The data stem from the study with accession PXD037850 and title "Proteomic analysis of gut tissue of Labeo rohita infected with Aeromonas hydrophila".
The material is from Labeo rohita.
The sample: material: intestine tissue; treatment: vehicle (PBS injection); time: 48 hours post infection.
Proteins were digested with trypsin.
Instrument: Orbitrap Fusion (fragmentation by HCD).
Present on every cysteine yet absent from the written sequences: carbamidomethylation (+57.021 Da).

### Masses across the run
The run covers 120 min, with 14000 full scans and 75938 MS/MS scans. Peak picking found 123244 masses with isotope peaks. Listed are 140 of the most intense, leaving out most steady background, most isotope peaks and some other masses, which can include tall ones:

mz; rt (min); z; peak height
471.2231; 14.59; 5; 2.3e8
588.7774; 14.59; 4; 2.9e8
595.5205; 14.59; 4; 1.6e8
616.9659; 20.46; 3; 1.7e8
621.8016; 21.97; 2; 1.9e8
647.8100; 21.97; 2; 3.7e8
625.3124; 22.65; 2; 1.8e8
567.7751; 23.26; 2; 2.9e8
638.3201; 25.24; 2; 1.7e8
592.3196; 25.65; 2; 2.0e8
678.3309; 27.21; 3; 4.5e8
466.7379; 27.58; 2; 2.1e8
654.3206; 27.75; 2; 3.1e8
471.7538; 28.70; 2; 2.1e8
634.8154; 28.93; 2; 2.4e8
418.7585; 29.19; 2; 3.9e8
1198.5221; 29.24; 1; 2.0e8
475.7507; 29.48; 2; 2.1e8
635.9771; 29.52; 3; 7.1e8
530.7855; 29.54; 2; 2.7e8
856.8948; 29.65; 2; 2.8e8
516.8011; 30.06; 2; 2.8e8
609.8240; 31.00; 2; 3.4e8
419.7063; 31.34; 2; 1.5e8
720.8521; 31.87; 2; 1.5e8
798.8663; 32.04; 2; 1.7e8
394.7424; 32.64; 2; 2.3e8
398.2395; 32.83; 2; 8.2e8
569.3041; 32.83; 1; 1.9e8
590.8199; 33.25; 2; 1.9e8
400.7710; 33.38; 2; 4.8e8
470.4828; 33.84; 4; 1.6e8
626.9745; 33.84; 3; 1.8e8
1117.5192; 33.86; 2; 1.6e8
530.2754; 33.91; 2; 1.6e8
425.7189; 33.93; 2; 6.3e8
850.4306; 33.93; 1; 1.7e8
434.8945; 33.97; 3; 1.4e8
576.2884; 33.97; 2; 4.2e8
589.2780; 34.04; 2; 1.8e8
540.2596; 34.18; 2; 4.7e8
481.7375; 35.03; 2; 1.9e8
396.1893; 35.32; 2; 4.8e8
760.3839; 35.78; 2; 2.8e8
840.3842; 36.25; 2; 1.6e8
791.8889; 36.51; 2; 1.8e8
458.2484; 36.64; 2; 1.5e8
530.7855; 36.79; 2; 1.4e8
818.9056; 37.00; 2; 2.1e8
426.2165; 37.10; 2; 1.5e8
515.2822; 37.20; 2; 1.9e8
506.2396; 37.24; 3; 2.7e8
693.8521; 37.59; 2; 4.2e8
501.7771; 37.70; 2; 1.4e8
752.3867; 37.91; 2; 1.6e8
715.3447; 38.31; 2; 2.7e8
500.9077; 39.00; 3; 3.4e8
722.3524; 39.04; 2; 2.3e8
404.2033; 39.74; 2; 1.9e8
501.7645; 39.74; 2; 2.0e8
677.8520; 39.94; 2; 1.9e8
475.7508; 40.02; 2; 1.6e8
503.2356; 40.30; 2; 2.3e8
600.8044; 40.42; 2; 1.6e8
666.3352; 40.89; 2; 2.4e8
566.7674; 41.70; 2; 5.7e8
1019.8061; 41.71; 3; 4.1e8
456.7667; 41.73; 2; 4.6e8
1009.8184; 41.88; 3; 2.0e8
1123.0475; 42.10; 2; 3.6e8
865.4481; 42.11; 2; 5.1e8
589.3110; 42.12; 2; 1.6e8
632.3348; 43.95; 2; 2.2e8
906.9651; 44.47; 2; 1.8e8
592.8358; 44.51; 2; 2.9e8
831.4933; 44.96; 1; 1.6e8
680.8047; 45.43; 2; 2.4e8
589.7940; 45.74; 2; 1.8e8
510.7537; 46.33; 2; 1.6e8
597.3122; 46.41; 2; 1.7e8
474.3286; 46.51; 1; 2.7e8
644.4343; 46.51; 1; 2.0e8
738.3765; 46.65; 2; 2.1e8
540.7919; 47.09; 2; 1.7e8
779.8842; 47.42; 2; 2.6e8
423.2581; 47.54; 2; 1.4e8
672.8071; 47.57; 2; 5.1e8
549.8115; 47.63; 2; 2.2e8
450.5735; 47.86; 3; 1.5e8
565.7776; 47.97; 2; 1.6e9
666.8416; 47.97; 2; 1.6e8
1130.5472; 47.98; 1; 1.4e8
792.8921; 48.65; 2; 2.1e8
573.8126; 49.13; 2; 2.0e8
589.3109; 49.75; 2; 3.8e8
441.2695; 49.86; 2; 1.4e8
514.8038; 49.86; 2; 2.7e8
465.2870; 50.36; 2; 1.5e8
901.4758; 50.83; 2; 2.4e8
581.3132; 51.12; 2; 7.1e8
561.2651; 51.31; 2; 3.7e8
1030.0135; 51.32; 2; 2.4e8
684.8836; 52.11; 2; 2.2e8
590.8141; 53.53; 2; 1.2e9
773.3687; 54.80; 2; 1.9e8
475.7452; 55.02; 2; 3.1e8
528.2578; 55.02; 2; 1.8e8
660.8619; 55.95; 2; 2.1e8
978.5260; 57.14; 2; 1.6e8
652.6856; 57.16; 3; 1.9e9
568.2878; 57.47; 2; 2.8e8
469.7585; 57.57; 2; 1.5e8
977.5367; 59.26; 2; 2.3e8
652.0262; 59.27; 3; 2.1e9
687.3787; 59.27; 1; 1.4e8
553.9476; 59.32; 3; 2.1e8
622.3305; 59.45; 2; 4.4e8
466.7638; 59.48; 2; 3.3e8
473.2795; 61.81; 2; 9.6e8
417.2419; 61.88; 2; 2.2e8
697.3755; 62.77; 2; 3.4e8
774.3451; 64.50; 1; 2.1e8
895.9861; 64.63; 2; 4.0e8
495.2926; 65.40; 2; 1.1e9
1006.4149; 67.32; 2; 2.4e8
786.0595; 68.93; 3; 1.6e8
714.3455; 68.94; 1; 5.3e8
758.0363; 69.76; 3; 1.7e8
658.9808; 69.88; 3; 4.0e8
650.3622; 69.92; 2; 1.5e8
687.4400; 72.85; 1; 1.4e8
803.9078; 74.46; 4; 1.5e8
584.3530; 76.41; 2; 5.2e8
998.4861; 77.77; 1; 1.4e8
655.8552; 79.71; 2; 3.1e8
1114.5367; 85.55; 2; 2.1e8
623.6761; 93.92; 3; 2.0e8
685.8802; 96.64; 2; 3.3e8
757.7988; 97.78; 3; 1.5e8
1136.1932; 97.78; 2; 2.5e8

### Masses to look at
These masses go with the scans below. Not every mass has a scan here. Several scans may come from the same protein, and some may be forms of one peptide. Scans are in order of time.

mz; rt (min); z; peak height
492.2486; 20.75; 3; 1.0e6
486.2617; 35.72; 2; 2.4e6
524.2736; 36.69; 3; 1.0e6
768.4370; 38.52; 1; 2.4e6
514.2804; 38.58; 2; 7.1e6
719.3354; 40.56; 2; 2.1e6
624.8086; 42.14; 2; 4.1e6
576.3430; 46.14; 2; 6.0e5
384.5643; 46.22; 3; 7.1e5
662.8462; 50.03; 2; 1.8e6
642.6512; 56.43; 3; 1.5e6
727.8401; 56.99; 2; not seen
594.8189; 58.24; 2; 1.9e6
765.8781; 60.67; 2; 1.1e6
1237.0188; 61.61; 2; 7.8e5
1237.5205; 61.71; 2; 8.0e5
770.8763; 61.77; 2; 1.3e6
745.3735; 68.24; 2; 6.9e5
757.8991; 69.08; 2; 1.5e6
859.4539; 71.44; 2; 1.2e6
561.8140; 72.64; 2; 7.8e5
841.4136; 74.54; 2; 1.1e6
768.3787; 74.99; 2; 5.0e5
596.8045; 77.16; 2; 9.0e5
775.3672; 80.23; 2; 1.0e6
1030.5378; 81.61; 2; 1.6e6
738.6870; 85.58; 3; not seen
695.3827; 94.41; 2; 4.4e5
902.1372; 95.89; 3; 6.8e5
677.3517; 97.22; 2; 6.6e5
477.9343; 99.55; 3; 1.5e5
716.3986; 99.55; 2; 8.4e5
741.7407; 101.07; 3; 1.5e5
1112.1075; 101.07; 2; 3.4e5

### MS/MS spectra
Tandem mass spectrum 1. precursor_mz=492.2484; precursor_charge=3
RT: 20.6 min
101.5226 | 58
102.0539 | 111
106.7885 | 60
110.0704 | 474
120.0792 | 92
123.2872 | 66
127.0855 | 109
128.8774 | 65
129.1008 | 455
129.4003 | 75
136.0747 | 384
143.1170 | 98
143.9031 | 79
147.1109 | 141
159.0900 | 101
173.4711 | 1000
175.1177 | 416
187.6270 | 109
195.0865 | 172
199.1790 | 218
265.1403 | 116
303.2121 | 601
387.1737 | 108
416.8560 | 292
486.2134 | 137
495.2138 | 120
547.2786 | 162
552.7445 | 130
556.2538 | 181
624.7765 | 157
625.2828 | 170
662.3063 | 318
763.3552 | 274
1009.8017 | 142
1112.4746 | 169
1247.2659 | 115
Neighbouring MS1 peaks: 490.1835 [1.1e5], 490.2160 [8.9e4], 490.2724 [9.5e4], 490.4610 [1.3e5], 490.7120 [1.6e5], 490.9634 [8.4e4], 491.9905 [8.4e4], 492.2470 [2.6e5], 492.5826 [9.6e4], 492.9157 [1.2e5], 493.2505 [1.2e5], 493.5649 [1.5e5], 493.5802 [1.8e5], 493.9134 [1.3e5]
Fragment matches: 175.1177 (y1 +R), 303.2121 (y2 +K), 547.2786 (y4 +ED), 662.3063 (y5 +D), 763.3552 (y6 +T), 556.2538 (y10 2+), 624.7765 (y11 2+ +H), 416.8560 (y11 3+), 265.1403 (y4-H2O 2+), 199.1790 (a2), 195.0865 (int. HG), 102.0539 (imm E), 110.0704 (imm H), 136.0747 (imm Y), 625.2828 (y11 2+ isotope)
Top candidate: IIHGAGYTDEDKR
Confidence: secure, 99%

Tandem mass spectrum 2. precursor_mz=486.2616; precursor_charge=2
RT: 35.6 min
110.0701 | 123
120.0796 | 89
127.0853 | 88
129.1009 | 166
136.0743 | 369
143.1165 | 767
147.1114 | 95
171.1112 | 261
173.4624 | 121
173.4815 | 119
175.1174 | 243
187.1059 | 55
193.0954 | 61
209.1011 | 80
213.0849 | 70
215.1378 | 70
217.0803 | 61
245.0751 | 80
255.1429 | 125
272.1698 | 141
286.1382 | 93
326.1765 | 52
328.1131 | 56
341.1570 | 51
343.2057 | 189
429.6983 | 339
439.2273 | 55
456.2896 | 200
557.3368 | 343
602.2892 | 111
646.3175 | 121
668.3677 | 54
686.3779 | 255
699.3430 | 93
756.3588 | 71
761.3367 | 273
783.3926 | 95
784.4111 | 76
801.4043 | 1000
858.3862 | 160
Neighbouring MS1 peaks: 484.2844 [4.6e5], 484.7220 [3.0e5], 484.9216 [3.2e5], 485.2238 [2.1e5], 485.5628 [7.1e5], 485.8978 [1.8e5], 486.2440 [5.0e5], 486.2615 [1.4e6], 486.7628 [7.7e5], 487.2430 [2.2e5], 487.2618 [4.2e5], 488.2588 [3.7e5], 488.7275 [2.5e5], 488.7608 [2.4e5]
Fragment matches: 175.1174 (y1 +R), 272.1698 (y2 +P), 343.2057 (y3 +A), 456.2896 (y4 +L), 557.3368 (y5 +T), 686.3779 (y6 +E), 801.4043 (y7 +D), 171.1112 (b2 +AV), 286.1382 (b3 +D), 255.1429 (y2-NH3), 326.1765 (y3-NH3), 668.3677 (y6-H2O), 783.3926 (y7-H2O), 143.1165 (a2), 215.1378 (int. TL), 217.0803 (int. DE-CO), 245.0751 (int. DE)
Top candidate: AVDETLAPR
Confidence: secure, 99%

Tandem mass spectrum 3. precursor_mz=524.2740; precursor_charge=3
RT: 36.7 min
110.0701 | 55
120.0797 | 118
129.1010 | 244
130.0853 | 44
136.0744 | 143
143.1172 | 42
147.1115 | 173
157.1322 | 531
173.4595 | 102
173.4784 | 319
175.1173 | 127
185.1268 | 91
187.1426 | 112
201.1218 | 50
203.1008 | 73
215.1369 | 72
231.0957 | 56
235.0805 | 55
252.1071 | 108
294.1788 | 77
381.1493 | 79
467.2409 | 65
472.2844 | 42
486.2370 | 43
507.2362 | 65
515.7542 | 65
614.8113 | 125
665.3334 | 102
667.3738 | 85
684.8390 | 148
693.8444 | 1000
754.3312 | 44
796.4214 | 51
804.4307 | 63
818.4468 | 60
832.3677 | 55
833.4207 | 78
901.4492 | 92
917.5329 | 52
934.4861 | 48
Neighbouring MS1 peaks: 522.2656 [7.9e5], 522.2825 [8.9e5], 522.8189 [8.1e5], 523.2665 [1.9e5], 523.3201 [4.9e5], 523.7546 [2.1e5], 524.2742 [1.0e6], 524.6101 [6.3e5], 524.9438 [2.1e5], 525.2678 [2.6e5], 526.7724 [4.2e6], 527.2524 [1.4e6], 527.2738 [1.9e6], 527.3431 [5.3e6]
Fragment matches: 175.1173 (y1 +R), 901.4492 (y9), 614.8113 (y12 2+ +GNR), 665.3334 (y13 2+ +T), 693.8444 (y14 2+ +G), 185.1268 (b2 +AI), 684.8390 (y14-H2O 2+), 157.1322 (a2)
Top candidate: AIGTGNRPMGAGEALR
Confidence: probable, 90%

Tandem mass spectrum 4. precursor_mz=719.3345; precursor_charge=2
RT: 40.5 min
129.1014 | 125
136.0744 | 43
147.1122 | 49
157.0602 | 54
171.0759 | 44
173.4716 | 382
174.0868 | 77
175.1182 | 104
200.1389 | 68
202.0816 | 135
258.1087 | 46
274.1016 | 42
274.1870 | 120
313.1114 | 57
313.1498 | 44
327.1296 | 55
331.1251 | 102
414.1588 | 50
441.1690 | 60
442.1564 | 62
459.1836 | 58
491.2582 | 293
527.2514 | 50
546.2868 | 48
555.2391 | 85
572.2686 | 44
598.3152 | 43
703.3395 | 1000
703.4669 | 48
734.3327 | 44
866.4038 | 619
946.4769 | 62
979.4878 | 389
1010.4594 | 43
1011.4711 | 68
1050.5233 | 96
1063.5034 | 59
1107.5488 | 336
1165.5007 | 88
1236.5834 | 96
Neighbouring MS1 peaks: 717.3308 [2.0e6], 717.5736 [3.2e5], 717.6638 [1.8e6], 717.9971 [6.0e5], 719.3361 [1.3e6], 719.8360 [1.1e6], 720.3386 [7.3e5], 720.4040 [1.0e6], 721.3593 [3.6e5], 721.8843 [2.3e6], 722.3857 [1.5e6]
Fragment matches: 175.1182 (y1 +R), 491.2582 (y5), 703.3395 (y7 +PD), 866.4038 (y8 +Y), 979.4878 (y9 +L), 1050.5233 (y10 +A), 1107.5488 (y11 +G), 1236.5834 (y12 +E), 202.0816 (b2 +NS), 331.1251 (b3 +E), 459.1836 (b5 +GA), 572.2686 (b6 +L), 313.1114 (b3-H2O), 441.1690 (b5-H2O), 442.1564 (b5-NH3), 555.2391 (b6-NH3), 174.0868 (a2), 258.1087 (int. EGA), 274.1016 (int. SEG), 136.0744 (imm Y)
Top candidate: NSEGALYPDGTTGR
Confidence: secure, 99%

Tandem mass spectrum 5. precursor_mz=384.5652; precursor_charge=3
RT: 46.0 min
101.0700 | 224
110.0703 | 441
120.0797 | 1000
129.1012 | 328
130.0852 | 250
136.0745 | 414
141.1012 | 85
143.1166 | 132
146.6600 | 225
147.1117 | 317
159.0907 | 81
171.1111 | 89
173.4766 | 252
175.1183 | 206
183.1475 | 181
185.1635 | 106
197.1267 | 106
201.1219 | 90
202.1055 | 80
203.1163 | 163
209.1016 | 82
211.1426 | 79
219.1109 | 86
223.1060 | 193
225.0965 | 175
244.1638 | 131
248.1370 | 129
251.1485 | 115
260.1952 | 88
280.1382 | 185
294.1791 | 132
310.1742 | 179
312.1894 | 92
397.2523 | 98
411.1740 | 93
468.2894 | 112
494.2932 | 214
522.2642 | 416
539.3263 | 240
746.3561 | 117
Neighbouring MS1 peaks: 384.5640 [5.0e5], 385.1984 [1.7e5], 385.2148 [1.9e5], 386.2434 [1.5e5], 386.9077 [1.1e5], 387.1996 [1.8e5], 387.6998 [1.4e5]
Fragment matches: 147.1117 (y1 +K), 260.1952 (y2 +L), 397.2523 (y3 +H), 468.2894 (y4 +A), 539.3263 (y5 +A), 312.1894 (b3 +TPL), 129.1012 (y1-H2O), 130.0852 (y1-NH3), 294.1791 (b3-H2O), 171.1111 (a2), 280.1382 (int. AAH), 110.0703 (imm H)
Top candidate: TPLTTVAAHLK
Confidence: secure, 99%

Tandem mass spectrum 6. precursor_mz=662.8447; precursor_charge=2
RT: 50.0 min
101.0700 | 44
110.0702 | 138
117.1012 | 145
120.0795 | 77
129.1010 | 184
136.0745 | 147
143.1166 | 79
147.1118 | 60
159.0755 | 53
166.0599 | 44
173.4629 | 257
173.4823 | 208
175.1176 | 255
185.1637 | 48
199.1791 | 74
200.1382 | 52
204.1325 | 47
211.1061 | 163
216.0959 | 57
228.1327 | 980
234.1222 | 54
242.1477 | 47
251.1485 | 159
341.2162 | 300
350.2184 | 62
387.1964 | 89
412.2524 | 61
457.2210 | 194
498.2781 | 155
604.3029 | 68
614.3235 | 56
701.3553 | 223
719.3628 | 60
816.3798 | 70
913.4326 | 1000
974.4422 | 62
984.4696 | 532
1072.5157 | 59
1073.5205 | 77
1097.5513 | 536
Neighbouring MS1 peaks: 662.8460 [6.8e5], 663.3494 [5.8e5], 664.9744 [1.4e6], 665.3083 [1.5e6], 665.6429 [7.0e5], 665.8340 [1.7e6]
Fragment matches: 175.1176 (y1 +R), 387.1964 (y3 +PD), 614.3235 (y6 +GGL), 701.3553 (y7 +S), 816.3798 (y8 +D), 913.4326 (y9 +P), 457.2210 (y9 2+), 984.4696 (y10 +A), 1097.5513 (y11 +I), 228.1327 (b2 +VQ), 341.2162 (b3 +I), 412.2524 (b4 +A), 604.3029 (y12-H2O 2+), 211.1061 (b2-NH3), 200.1382 (a2), 242.1477 (int. QI), 101.0700 (imm Q)
Top candidate: VQIAPDSGGLPDR
Confidence: secure, 99%

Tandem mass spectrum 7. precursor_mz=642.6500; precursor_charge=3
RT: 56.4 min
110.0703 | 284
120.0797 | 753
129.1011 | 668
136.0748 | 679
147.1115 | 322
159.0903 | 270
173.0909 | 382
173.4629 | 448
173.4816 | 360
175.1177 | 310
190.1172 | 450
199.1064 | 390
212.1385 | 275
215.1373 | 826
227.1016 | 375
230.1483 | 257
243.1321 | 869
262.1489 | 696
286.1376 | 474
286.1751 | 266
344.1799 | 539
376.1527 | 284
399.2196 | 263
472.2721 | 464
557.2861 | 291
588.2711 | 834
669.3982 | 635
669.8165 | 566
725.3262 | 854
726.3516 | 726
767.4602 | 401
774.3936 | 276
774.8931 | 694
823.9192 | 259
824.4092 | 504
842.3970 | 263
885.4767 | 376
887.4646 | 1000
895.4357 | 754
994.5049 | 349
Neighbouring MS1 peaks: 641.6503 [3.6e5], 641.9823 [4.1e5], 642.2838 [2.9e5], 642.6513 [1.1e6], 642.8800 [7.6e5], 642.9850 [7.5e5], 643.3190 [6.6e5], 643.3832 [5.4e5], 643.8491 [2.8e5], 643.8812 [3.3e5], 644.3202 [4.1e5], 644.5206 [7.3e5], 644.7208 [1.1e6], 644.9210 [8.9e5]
Fragment matches: 175.1177 (y1 +R), 262.1489 (y2 +S), 588.2711 (y5 +PND), 725.3262 (y6 +H), 824.4092 (y7 +V), 895.4357 (y8 +A), 994.5049 (y9 +V), 669.8165 (y13 2+), 726.3516 (y14 2+ +L), 842.3970 (y16 2+ +TM), 243.1321 (b2 +IE), 344.1799 (b3 +T), 215.1373 (a2), 173.0909 (int. TA), 286.1376 (int. LGD), 110.0703 (imm H)
Top candidate: IETMLGDTAVAVHPNDSR
Confidence: secure, 99%

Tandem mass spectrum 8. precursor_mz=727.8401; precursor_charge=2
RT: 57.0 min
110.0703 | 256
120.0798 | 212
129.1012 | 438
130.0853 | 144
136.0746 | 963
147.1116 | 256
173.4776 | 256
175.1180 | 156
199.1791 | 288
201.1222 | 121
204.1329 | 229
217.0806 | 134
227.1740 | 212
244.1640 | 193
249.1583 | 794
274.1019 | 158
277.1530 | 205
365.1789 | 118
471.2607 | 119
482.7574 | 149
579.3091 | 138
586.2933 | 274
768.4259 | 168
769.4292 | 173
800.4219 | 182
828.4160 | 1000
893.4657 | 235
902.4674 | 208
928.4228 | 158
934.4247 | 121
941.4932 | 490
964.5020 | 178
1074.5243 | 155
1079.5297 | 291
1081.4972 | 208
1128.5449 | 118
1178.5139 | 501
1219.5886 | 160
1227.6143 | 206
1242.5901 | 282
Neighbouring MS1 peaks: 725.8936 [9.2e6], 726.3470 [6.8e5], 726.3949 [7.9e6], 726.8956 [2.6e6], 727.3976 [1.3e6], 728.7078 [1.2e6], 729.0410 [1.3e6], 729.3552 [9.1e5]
Fragment matches: 147.1116 (y1 +K), 928.4228 (y8), 1178.5139 (y10 +SY), 277.1530 (b2 +YI), 129.1012 (y1-H2O), 130.0853 (y1-NH3), 579.3091 (y5-H2O), 249.1583 (a2), 120.0798 (imm F), 136.0746 (imm Y)
Top candidate: YISYTDDTFTTK
Confidence: probable, 90%

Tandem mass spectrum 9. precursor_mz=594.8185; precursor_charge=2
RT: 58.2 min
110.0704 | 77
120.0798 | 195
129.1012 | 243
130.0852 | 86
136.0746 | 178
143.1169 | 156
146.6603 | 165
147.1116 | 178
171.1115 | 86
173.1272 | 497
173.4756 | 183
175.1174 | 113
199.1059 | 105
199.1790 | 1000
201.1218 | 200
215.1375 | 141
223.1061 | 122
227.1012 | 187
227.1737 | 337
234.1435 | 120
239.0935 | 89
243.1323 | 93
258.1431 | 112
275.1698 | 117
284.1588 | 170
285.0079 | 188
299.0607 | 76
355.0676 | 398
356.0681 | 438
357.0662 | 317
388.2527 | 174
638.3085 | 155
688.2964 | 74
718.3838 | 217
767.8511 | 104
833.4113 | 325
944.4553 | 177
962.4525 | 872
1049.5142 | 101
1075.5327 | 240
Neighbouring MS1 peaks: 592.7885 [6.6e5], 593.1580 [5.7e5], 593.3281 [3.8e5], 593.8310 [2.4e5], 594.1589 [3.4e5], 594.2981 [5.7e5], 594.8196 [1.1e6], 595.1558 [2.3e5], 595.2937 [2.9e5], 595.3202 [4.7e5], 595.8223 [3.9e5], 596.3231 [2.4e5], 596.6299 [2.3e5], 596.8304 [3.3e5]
Fragment matches: 147.1116 (y1 +K), 275.1698 (y2 +Q), 388.2527 (y3 +L), 718.3838 (y6 +CGL), 833.4113 (y7 +D), 962.4525 (y8 +E), 1075.5327 (y9 +L), 227.1737 (b2 +LL), 688.2964 (b6), 129.1012 (y1-H2O), 130.0852 (y1-NH3), 258.1431 (y2-NH3), 199.1790 (a2), 143.1169 (int. GL-CO), 171.1115 (int. GL), 215.1375 (int. LE-CO), 243.1323 (int. LE)
Top candidate: LLEDCGLLQK
Confidence: secure, 99%

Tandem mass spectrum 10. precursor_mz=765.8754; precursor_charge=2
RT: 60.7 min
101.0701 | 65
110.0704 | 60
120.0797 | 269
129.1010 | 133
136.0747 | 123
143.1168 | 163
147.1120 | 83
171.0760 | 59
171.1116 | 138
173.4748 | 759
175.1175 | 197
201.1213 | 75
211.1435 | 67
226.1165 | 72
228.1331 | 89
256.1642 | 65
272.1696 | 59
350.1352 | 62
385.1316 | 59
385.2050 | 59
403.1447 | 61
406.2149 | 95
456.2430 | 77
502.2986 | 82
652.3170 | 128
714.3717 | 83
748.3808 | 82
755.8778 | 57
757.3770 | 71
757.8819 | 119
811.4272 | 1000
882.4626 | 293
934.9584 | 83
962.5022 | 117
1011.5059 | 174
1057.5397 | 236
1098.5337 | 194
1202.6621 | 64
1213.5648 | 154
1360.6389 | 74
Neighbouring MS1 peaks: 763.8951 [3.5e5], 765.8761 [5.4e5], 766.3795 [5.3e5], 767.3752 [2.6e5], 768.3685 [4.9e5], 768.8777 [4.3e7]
Fragment matches: 175.1175 (y1 +R), 502.2986 (y4 +VVE), 714.3717 (y6 +PD), 811.4272 (y7 +P), 406.2149 (y7 2+), 882.4626 (y8 +A), 1011.5059 (y9 +E), 1098.5337 (y10 +S), 1213.5648 (y11 +D), 1360.6389 (y12 +F), 171.1116 (b2 +AV), 143.1168 (a2), 350.1352 (int. FDS), 403.1447 (int. DSEA), 120.0797 (imm F)
Top candidate: AVFDSEAPPDVVER
Confidence: secure, 99%

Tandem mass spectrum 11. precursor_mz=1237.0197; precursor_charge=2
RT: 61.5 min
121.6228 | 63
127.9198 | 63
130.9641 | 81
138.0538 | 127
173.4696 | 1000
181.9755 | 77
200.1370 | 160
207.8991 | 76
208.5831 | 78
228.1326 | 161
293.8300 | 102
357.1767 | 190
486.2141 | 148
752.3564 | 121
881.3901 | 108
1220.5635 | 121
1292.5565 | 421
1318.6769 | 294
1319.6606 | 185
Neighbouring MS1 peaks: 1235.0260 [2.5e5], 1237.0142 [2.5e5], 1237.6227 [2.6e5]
Fragment matches: 752.3564 (y6), 881.3901 (y7 +E), 1292.5565 (y11), 228.1326 (b2 +NI), 357.1767 (b3 +E), 486.2141 (b4 +E), 200.1370 (a2)
Top candidate: NIEEFGSSDSDPANEEFQESNK
Confidence: probable, 90%

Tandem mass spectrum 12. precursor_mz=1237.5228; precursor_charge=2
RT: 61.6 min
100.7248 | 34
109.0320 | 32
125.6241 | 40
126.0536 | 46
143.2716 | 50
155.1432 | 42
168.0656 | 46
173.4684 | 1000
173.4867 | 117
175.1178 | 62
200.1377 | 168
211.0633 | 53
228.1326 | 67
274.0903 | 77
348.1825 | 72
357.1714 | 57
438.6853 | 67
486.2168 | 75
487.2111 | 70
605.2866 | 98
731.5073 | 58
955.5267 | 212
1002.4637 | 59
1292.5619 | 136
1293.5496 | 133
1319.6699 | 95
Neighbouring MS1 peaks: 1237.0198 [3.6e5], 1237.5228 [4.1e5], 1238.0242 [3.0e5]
Fragment matches: 348.1825 (y3 +SNK), 605.2866 (y5 +QE), 1292.5619 (y11), 228.1326 (b2 +NI), 357.1714 (b3 +E), 486.2168 (b4 +E), 200.1377 (a2)
Top candidate: NIEEFGSSDSDPANEEFQESNK at M+1
Confidence: probable, 90%

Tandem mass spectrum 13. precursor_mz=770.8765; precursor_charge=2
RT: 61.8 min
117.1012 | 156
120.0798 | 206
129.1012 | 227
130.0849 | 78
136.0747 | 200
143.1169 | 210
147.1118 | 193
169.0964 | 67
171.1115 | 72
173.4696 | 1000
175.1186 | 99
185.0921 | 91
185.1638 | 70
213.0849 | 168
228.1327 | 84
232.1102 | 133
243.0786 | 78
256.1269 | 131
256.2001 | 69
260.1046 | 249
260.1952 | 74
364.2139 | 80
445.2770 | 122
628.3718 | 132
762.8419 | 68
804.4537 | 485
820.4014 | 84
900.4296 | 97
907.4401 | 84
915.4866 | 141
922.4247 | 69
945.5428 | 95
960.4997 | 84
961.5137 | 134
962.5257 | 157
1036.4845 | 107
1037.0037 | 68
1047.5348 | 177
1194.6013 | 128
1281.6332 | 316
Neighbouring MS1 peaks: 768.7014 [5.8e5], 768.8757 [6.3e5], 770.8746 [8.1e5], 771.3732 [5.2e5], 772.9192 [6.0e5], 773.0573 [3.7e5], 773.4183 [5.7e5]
Fragment matches: 147.1118 (y1 +K), 260.1952 (y2 +I), 445.2770 (y4 +NA), 804.4537 (y7 +PYV), 1047.5348 (y9 +DQ), 1194.6013 (y10 +F), 1281.6332 (y11 +S), 260.1046 (b2 +VC), 129.1012 (y1-H2O), 130.0849 (y1-NH3), 915.4866 (y8-NH3), 232.1102 (a2), 120.0798 (imm F), 136.0747 (imm Y)
Top candidate: VCSFDQPYVNAIK
Confidence: secure, 99%

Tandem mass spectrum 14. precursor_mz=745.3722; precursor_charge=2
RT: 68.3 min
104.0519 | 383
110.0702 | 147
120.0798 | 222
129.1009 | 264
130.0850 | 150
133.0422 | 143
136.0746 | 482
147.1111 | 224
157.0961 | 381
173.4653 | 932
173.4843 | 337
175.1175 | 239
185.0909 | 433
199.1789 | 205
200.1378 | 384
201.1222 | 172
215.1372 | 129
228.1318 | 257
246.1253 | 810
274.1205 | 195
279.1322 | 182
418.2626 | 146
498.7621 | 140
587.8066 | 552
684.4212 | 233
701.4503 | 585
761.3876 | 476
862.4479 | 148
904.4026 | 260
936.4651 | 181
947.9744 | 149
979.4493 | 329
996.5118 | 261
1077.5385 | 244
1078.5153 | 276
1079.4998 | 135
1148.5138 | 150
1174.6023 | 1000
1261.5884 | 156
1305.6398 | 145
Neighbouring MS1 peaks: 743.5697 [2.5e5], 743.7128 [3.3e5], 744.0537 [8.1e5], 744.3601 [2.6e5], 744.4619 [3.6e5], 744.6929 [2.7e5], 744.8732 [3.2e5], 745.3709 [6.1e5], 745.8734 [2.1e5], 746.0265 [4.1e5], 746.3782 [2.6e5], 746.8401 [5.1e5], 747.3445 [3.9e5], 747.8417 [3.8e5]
Fragment matches: 147.1111 (y1 +K), 1077.5385 (y10), 1174.6023 (y11 +P), 587.8066 (y11 2+), 1305.6398 (y12 +M), 185.0909 (b2 +SP), 129.1009 (y1-H2O), 130.0850 (y1-NH3), 157.0961 (a2), 104.0519 (imm M), 133.0422 (imm C(cam))
Top candidate: SPMPGSADLCLITK
Confidence: uncertain, 60%
Could also be: anything else (uncertain, 40%)

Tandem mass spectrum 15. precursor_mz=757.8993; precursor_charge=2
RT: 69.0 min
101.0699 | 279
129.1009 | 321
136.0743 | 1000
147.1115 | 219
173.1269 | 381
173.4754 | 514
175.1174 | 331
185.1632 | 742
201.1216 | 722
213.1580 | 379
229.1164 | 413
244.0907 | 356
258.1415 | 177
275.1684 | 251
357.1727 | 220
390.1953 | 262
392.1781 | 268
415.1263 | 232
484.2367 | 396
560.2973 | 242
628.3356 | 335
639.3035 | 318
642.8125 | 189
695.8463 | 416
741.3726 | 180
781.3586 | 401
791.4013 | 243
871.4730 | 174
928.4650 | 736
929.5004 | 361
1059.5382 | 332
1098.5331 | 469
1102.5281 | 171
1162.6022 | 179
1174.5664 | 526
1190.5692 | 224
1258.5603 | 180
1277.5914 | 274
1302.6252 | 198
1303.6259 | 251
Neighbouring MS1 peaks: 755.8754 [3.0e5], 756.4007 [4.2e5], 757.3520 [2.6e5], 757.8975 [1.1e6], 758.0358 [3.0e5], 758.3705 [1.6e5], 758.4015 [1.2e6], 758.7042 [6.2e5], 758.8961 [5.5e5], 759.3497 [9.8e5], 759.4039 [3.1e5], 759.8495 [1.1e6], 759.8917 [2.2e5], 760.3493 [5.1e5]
Fragment matches: 147.1115 (y1 +K), 275.1684 (y2 +Q), 390.1953 (y3 +D), 560.2973 (y5 +GL), 871.4730 (y8 +LPT), 1059.5382 (y10 +MG), 1174.5664 (y11 +D), 1302.6252 (y12 +Q), 213.1580 (b2 +VL), 129.1009 (y1-H2O), 258.1415 (y2-NH3), 741.3726 (y7-NH3), 642.8125 (y12-H2O 2+), 185.1632 (a2), 357.1727 (int. LQD), 484.2367 (int. PTGLD), 101.0699 (imm Q), 1303.6259 (y12 isotope)
Top candidate: VLQDMGLPTGLDQK
Confidence: secure, 99%

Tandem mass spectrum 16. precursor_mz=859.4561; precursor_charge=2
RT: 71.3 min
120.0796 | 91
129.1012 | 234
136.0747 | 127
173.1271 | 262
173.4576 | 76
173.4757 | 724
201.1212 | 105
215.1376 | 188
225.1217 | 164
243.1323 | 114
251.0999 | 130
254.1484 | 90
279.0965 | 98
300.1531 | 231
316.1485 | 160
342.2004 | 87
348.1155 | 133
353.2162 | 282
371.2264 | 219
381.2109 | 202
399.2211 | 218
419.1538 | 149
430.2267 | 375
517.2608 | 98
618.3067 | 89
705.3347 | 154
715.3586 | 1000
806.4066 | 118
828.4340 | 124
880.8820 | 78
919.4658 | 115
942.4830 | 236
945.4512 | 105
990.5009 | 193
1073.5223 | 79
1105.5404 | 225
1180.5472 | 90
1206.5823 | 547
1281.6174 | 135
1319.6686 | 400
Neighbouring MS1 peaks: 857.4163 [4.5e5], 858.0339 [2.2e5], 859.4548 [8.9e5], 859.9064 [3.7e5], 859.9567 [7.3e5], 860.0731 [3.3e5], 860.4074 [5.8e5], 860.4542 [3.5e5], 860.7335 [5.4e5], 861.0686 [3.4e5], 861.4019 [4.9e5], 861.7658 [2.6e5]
Fragment matches: 430.2267 (y4), 517.2608 (y5 +S), 618.3067 (y6 +T), 715.3586 (y7 +P), 828.4340 (y8 +I), 942.4830 (y9 +N), 1105.5404 (y10 +Y), 1206.5823 (y11 +T), 1319.6686 (y12 +I), 243.1323 (b2 +EL), 300.1531 (b3 +G), 399.2211 (b4 +V), 129.1012 (y1-H2O), 316.1485 (y3-NH3), 225.1217 (b2-H2O), 381.2109 (b4-H2O), 215.1376 (a2), 371.2264 (a4), 136.0747 (imm Y)
Top candidate: ELGVITYNIPTSPGEK
Confidence: secure, 99%
Further peaks fit a co-eluting peptide: DYSAYQATISDLQDK [z=2] - 279.0965 (b2), 705.3347 (y6), 919.4658 (y8), 990.5009 (y9), 1281.6174 (y11)

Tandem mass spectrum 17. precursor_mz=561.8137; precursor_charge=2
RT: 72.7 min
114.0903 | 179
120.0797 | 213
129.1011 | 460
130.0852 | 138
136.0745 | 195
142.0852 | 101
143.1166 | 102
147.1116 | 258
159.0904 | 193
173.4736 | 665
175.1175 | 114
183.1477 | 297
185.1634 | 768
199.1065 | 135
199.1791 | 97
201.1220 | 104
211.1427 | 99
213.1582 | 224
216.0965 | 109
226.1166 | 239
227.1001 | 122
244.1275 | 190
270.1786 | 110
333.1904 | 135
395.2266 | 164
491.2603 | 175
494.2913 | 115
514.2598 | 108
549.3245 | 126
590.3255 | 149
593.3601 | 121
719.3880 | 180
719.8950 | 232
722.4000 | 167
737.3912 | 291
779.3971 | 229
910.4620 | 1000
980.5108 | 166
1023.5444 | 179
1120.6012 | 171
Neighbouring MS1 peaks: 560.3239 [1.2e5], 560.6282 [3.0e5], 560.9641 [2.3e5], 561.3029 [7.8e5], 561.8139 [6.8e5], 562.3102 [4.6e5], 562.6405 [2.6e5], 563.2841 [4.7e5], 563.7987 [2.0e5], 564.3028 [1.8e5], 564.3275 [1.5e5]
Fragment matches: 147.1116 (y1 +K), 395.2266 (y3 +TF), 494.2913 (y4 +V), 593.3601 (y5 +V), 722.4000 (y6 +E), 910.4620 (y8 +GM), 1023.5444 (y9 +L), 213.1582 (b2 +VL), 270.1786 (b3 +G), 129.1011 (y1-H2O), 130.0852 (y1-NH3), 185.1634 (a2), 120.0797 (imm F)
Top candidate: VLGMEVVTFK
Confidence: secure, 99%

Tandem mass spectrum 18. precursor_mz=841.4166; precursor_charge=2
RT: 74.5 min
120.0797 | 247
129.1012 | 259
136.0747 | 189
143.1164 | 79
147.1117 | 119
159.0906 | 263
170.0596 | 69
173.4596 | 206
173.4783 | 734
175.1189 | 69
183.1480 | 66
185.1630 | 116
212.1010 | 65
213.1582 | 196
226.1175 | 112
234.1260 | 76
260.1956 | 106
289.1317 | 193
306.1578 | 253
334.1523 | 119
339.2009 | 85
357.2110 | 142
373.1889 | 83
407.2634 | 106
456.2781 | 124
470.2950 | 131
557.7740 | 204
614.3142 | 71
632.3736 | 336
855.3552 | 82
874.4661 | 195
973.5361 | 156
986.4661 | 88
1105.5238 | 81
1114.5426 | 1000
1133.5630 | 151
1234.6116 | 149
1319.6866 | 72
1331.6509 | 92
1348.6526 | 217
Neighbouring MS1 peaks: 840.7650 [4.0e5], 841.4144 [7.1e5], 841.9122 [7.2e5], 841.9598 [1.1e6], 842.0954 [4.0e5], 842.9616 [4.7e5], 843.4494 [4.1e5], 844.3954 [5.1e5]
Fragment matches: 147.1117 (y1 +K), 260.1956 (y2 +L), 407.2634 (y3 +F), 632.3736 (y5 +PQ), 874.4661 (y7 +NQ), 973.5361 (y8 +V), 1133.5630 (y9 +C), 1234.6116 (y10 +T), 1348.6526 (y11 +N), 334.1523 (b2 +WF), 129.1012 (y1-H2O), 306.1578 (a2), 120.0797 (imm F), 159.0906 (imm W)
Top candidate: WFNTCVNQPQFLK
Confidence: probable, 90%

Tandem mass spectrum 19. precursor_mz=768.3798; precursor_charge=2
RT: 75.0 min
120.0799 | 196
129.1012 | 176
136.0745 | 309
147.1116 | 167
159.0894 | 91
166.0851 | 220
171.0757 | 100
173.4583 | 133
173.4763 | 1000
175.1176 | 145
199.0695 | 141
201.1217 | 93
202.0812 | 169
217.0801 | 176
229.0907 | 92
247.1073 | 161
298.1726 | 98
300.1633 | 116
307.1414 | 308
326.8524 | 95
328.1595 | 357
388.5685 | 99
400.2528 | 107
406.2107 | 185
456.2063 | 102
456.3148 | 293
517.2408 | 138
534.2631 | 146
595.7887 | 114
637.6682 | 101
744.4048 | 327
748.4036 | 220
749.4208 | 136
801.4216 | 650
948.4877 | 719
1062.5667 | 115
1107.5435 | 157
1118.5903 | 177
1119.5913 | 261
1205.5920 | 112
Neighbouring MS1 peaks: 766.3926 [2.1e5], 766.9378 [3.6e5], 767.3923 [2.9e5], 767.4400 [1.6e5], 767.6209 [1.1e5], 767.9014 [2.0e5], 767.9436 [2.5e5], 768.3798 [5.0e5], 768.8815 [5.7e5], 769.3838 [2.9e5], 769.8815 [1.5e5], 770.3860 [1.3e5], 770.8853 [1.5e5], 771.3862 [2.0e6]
Fragment matches: 147.1116 (y1 +K), 307.1414 (y2 +C), 406.2107 (y3 +V), 534.2631 (y4 +Q), 744.4048 (y6 +PI), 801.4216 (y7 +G), 948.4877 (y8 +F), 1118.5903 (y10 +GL), 217.0801 (b2 +DT), 129.1012 (y1-H2O), 517.2408 (y4-NH3), 199.0695 (b2-H2O), 120.0799 (imm F)
Top candidate: DTNSGLFGPIQVCK
Confidence: secure, 99%

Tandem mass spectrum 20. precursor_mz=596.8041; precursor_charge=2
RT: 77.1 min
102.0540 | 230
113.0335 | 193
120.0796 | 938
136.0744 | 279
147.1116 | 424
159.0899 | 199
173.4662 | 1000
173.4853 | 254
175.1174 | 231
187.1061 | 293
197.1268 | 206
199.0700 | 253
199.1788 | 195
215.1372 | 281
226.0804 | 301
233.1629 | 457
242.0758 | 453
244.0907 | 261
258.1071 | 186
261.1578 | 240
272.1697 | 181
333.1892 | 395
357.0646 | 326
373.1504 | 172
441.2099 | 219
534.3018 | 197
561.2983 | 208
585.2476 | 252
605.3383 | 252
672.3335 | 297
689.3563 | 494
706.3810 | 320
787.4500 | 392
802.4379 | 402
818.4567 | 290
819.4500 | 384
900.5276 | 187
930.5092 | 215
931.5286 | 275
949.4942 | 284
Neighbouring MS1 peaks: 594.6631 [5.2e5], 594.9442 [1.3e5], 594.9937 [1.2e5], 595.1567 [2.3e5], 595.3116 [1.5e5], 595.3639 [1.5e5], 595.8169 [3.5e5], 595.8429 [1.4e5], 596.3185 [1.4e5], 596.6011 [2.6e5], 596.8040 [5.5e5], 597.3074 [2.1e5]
Fragment matches: 147.1116 (y1 +K), 333.1892 (y2 +W), 561.2983 (y4 +EV), 689.3563 (y5 +Q), 802.4379 (y6 +I), 244.0907 (b2 +EN), 672.3335 (y5-NH3), 226.0804 (b2-H2O), 373.1504 (b3-H2O), 102.0540 (a1), 120.0796 (imm F), 159.0899 (imm W)
Top candidate: ENFIQEVWK
Confidence: secure, 99%

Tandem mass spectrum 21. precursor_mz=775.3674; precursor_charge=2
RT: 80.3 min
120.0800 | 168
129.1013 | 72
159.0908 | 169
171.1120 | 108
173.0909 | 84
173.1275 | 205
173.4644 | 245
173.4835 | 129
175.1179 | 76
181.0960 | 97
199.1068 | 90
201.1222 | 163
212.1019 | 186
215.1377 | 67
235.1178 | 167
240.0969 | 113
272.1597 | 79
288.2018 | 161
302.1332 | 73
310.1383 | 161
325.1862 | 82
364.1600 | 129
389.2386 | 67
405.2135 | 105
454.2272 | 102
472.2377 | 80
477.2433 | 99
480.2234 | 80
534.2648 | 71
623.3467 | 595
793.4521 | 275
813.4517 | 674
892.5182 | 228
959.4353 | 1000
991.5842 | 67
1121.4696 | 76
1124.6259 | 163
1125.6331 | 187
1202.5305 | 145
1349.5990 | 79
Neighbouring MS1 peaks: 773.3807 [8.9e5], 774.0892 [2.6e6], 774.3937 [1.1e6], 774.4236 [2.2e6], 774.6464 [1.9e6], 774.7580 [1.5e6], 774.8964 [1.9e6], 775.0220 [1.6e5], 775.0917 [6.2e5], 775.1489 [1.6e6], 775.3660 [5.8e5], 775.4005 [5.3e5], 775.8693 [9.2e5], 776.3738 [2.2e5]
Fragment matches: 175.1179 (y1 +R), 288.2018 (y2 +L), 959.4353 (y8), 480.2234 (y8 2+), 1202.5305 (y10 +GW), 1349.5990 (y11 +F), 201.1222 (b2 +SI), 405.2135 (b4 +FG), 173.1275 (a2), 120.0800 (imm F), 159.0908 (imm W)
Top candidate: SIFGWPNESEDLR
Confidence: secure, 99%

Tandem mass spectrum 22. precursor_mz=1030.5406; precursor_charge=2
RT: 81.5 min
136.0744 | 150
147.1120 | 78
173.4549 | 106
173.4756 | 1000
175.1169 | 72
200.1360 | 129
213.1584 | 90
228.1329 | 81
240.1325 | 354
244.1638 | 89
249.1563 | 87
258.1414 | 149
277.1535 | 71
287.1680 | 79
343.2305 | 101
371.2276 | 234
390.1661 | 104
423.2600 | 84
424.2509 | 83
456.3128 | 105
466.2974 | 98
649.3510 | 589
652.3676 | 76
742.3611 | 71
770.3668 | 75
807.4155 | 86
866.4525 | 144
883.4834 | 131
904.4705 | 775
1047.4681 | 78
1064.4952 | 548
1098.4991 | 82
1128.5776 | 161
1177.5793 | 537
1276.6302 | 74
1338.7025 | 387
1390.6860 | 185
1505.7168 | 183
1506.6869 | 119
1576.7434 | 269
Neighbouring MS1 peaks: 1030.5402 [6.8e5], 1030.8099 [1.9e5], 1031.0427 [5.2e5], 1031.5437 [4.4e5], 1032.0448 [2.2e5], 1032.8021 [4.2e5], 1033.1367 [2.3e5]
Fragment matches: 147.1120 (y1 +K), 423.2600 (y3 +YL), 649.3510 (y5 +PE), 807.4155 (y7 +GT), 904.4705 (y8 +P), 1064.4952 (y9 +C), 1177.5793 (y10 +I), 1276.6302 (y11 +V), 1390.6860 (y12 +N), 1505.7168 (y13 +D), 1576.7434 (y14 +A), 258.1414 (b3 +GTV), 371.2276 (b4 +L), 883.4834 (b9), 1047.4681 (y9-NH3), 240.1325 (b3-H2O), 466.2974 (b5-H2O), 652.3676 (b7-H2O), 866.4525 (b9-NH3), 343.2305 (a4), 213.1584 (int. VL), 249.1563 (int. YL-CO), 277.1535 (int. YL), 136.0744 (imm Y)
Top candidate: GTVLLADNVICPGTPEYLK
Confidence: secure, 99%

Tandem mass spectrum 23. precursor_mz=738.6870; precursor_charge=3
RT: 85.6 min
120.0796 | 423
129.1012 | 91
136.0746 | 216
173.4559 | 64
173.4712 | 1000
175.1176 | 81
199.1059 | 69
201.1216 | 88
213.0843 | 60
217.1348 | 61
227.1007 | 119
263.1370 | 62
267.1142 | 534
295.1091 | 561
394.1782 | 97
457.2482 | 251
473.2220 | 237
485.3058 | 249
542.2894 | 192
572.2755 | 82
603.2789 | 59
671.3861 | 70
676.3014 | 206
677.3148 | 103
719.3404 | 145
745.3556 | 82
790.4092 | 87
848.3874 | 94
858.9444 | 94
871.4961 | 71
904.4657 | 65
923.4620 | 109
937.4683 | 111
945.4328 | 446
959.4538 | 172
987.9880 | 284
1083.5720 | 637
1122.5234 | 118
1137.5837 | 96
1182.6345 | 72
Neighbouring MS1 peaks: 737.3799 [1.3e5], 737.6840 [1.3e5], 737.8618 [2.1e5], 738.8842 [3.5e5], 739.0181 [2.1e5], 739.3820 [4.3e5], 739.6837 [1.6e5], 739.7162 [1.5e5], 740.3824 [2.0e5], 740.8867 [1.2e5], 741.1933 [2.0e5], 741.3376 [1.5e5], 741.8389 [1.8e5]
Fragment matches: 175.1176 (y1 +R), 457.2482 (y4 +GPQ), 572.2755 (y5 +D), 719.3404 (y6 +F), 848.3874 (y7 +E), 945.4328 (y8 +P), 473.2220 (y8 2+), 745.3556 (b6), 959.4538 (b8 +VD), 1122.5234 (b9 +Y), 217.1348 (a2), 120.0796 (imm F), 136.0746 (imm Y)
Top candidate: IMYSHLVDYFPEFDGPQR
Confidence: probable, 90%
Further peaks fit a co-eluting peptide: MYVPDSLWPQIK [z=2] - 295.1091 (b2), 394.1782 (b3), 485.3058 (y4), 671.3861 (y5), 871.4961 (y7), 1083.5720 (y9), 1182.6345 (y10)

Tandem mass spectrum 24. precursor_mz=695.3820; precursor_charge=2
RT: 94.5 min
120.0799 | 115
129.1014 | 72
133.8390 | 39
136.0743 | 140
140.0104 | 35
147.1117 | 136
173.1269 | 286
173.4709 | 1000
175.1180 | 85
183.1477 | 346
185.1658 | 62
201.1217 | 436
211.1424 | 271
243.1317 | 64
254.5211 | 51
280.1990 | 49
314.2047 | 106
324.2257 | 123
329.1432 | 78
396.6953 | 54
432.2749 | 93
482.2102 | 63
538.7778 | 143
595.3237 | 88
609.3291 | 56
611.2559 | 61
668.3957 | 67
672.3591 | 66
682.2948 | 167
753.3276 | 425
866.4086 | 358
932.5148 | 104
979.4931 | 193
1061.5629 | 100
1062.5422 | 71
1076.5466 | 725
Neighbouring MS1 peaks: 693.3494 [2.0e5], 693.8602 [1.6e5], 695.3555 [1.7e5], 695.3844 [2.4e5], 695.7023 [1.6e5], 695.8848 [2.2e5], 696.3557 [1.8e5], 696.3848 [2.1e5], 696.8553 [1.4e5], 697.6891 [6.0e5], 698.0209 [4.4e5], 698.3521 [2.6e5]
Fragment matches: 175.1180 (y1 +R), 482.2102 (y3 +FC), 611.2559 (y4 +E), 682.2948 (y5 +A), 753.3276 (y6 +A), 866.4086 (y7 +I), 979.4931 (y8 +L), 1076.5466 (y9 +P), 538.7778 (y9 2+), 595.3237 (y10 2+ +L), 201.1217 (b2 +SL), 314.2047 (b3 +L), 173.1269 (a2), 183.1477 (int. LP-CO), 211.1424 (int. LP), 324.2257 (int. LLP), 120.0799 (imm F)
Top candidate: SLLPLIAAEFCR
Confidence: secure, 99%

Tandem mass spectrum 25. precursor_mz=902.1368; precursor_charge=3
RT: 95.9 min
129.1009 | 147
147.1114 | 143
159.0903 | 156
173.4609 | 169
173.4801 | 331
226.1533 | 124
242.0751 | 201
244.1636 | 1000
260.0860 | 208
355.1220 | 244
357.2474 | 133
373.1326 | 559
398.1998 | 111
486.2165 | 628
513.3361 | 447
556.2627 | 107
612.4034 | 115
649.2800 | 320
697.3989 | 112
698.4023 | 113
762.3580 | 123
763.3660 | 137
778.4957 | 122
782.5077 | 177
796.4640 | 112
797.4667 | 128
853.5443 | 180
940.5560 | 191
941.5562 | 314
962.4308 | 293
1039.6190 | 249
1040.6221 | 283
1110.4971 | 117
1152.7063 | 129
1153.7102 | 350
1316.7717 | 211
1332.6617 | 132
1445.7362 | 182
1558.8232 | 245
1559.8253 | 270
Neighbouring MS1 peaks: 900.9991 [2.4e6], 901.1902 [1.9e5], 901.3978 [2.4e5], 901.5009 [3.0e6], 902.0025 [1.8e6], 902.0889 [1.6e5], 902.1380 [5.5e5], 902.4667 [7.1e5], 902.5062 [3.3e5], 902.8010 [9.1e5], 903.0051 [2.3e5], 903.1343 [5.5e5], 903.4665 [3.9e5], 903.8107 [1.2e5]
Fragment matches: 147.1114 (y1 +K), 513.3361 (y5), 612.4034 (y6 +V), 782.5077 (y8 +AV), 853.5443 (y9 +A), 1039.6190 (y10 +W), 556.2627 (b5), 1110.4971 (b10), 129.1009 (y1-H2O), 159.0903 (imm W), 1040.6221 (y10 isotope)
Top candidate: EAIQNPNDEVLQDQAWAAVVPLVGK
Confidence: probable, 90%

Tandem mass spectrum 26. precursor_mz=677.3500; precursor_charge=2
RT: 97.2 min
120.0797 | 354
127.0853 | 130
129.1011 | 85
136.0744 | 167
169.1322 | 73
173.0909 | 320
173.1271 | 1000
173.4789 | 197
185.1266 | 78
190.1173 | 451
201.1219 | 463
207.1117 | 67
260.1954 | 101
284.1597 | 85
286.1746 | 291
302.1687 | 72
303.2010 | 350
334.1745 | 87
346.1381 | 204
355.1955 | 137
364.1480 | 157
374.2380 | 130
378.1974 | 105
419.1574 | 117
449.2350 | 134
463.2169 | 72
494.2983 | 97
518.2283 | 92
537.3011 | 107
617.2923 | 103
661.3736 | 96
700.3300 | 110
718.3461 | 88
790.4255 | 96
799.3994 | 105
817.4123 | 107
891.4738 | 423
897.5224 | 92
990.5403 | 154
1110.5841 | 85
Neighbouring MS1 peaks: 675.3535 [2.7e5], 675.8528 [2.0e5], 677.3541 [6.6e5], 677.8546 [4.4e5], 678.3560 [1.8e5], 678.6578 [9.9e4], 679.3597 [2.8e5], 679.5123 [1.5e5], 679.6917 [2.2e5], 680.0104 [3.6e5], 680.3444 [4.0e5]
Fragment matches: 378.1974 (y4), 449.2350 (y5 +A), 790.4255 (y8 +EVL), 891.4738 (y9 +T), 990.5403 (y10 +V), 364.1480 (b3 +[Acetyl]-SSF), 463.2169 (b4 +V), 129.1011 (y1-H2O), 346.1381 (b3-H2O), 334.1745 (int. SFV), 120.0797 (imm F)
Top candidate: [Acetyl]-SSFVTEVLASSGK
Confidence: probable, 90%

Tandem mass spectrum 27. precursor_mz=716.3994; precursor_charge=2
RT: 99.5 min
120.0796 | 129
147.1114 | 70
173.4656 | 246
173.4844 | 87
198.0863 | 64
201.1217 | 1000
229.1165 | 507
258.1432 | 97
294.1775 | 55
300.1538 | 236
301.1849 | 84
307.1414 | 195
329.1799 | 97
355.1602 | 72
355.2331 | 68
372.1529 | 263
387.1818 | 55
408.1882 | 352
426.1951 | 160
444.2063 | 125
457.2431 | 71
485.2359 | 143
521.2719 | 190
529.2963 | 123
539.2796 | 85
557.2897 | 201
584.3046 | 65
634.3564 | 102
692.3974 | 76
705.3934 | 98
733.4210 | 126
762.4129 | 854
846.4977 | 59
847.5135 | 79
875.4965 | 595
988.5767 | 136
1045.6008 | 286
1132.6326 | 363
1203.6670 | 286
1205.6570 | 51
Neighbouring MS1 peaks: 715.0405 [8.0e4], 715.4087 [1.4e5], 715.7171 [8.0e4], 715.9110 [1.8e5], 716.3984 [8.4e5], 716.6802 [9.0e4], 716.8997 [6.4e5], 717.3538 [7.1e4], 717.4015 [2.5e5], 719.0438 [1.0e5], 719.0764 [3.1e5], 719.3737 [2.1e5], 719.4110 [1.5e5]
Fragment matches: 147.1114 (y1 +K), 307.1414 (y2 +C), 408.1882 (y3 +T), 521.2719 (y4 +L), 634.3564 (y5 +L), 705.3934 (y6 +A), 762.4129 (y7 +G), 875.4965 (y8 +I), 988.5767 (y9 +L), 1045.6008 (y10 +G), 1132.6326 (y11 +S), 1203.6670 (y12 +A), 229.1165 (b2 +DI), 300.1538 (b3 +A), 387.1818 (b4 +S), 444.2063 (b5 +G), 557.2897 (b6 +L), 426.1951 (b5-H2O), 539.2796 (b6-H2O), 201.1217 (a2), 529.2963 (a6), 258.1432 (int. SGL), 329.1799 (int. IASG), 355.2331 (int. LIGA)
Top candidate: DIASGLIGALLTCK
Confidence: secure, 99%

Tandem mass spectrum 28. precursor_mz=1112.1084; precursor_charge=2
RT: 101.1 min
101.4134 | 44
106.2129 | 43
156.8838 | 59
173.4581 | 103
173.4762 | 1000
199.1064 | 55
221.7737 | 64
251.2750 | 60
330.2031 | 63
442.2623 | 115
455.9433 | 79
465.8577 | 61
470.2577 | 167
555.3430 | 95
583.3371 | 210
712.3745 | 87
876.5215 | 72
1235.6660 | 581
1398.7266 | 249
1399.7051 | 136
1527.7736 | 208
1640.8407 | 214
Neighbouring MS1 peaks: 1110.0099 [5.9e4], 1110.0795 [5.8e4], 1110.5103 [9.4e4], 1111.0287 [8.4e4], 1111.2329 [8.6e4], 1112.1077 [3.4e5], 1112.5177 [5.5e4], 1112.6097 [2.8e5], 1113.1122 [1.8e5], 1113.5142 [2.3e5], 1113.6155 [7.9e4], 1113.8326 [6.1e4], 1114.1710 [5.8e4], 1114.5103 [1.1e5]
Fragment matches: 876.5215 (y7), 1235.6660 (y10 +PFD), 1398.7266 (y11 +Y), 1527.7736 (y12 +E), 1640.8407 (y13 +I), 470.2577 (b5), 583.3371 (b6 +I), 442.2623 (a5), 555.3430 (a6), 199.1064 (int. PT)
Top candidate: IPTTGIIEYPFDLQSIIFR
Confidence: probable, 90%

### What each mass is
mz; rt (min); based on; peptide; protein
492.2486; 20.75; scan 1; IIHGAGYTDEDKR; Guanine nucleotide-binding protein subunit alpha (A0A498MM44)
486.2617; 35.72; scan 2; AVDETLAPR; Valine--tRNA ligase (A0ABQ8LXF1)
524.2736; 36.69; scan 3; AIGTGNRPMGAGEALR; Interleukin enhancer-binding factor 3 (A0ABQ8MT00)
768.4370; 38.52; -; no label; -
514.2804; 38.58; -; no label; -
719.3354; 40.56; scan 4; NSEGALYPDGTTGR; ferroxidase (A0A498LGH5)
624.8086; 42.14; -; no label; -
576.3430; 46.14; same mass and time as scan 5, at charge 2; TPLTTVAAHLK; Glyoxalase domain-containing protein 5 (A0A498N8L5)
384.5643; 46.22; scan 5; TPLTTVAAHLK; Glyoxalase domain-containing protein 5 (A0A498N8L5)
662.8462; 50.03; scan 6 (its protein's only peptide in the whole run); VQIAPDSGGLPDR; Far upstream element-binding 2-like protein (A0A498LKV1) (rests on one peptide)
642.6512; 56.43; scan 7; IETMLGDTAVAVHPNDSR; Valine--tRNA ligase (A0ABQ8LXF1)
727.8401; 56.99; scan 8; YISYTDDTFTTK; ferroxidase (A0A498LGH5)
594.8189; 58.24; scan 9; LLEDCGLLQK; catechol O-methyltransferase (A0A498L494)
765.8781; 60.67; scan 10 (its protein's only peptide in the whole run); AVFDSEAPPDVVER; GTPase IMAP family member 7-like isoform X1 (A0A498L992) (rests on one peptide)
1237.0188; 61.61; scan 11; NIEEFGSSDSDPANEEFQESNK; ferroxidase (A0A498LGH5)
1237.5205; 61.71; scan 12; NIEEFGSSDSDPANEEFQESNK at M+1; ferroxidase (A0A498LGH5)
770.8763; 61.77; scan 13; VCSFDQPYVNAIK; Guanine nucleotide-binding protein subunit alpha (A0A498MM44)
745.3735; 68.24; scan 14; SPMPGSADLCLITK (uncertain); Glyoxalase domain-containing protein 5 (A0A498N8L5), if the peptide is right
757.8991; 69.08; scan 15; VLQDMGLPTGLDQK; Interleukin enhancer-binding factor 3 (A0ABQ8MT00)
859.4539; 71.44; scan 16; ELGVITYNIPTSPGEK; Valine--tRNA ligase (A0ABQ8LXF1)
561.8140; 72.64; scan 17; VLGMEVVTFK; Glyoxalase domain-containing protein 5 (A0A498N8L5)
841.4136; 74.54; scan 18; WFNTCVNQPQFLK; Valine--tRNA ligase (A0ABQ8LXF1)
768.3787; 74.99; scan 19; DTNSGLFGPIQVCK; ferroxidase (A0A498LGH5)
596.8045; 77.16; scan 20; ENFIQEVWK; Valine--tRNA ligase (A0ABQ8LXF1)
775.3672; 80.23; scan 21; SIFGWPNESEDLR; Valine--tRNA ligase (A0ABQ8LXF1)
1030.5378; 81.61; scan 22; GTVLLADNVICPGTPEYLK; catechol O-methyltransferase (A0A498L494)
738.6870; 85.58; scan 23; IMYSHLVDYFPEFDGPQR; Guanine nucleotide-binding protein subunit alpha (A0A498MM44)
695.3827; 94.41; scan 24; SLLPLIAAEFCR; Valine--tRNA ligase (A0ABQ8LXF1)
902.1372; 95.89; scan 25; EAIQNPNDEVLQDQAWAAVVPLVGK; FAM49B (A0A498N1Q0)
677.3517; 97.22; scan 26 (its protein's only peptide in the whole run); [Acetyl]-SSFVTEVLASSGK; Centromere/kinetochore protein zw10 homolog (A0A498N5G7) (rests on one peptide)
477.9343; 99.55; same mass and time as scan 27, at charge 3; DIASGLIGALLTCK; ferroxidase (A0A498LGH5)
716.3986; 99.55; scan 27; DIASGLIGALLTCK; ferroxidase (A0A498LGH5)
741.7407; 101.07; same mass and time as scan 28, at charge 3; IPTTGIIEYPFDLQSIIFR; Guanine nucleotide-binding protein subunit alpha (A0A498MM44)
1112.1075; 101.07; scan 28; IPTTGIIEYPFDLQSIIFR; Guanine nucleotide-binding protein subunit alpha (A0A498MM44)

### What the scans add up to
- Scans 1, 13, 23 and 28: 4 peptides of Guanine nucleotide-binding protein subunit alpha (ROHU_024906, A0A498MM44). These scans cover residues 61-73, 121-133, 227-245 and 326-343 of its 608 residues.
- Scans 2, 7, 16, 18, 20, 21 and 24: 7 peptides of Valine--tRNA ligase (H4Q32_017701, A0ABQ8LXF1). These scans cover residues 15-26, 130-138, 170-182, 271-286, 407-415, 533-550 and 775-787 of its 1245 residues.
- Scans 3 and 15: 2 peptides of Interleukin enhancer-binding factor 3 (H4Q32_009699, A0ABQ8MT00). These scans cover residues 357-372 and 563-576 of its 913 residues.
- Scans 4, 8, 11, 12, 19 and 27: 5 peptides of ferroxidase (ROHU_033011, A0A498LGH5). These scans cover residues 132-145, 191-204, 546-559, 596-617 and 1186-1197 of its 1908 residues.
- Scans 5 and 17: 2 peptides of Glyoxalase domain-containing protein 5 (ROHU_006026, A0A498N8L5). These scans cover residues 60-69 and 111-121 of its 161 residues. Scan 14 may belong here too.
- Scans 9 and 22: 2 peptides of catechol O-methyltransferase (ROHU_034515, A0A498L494). These scans cover residues 246-274 of its 307 residues.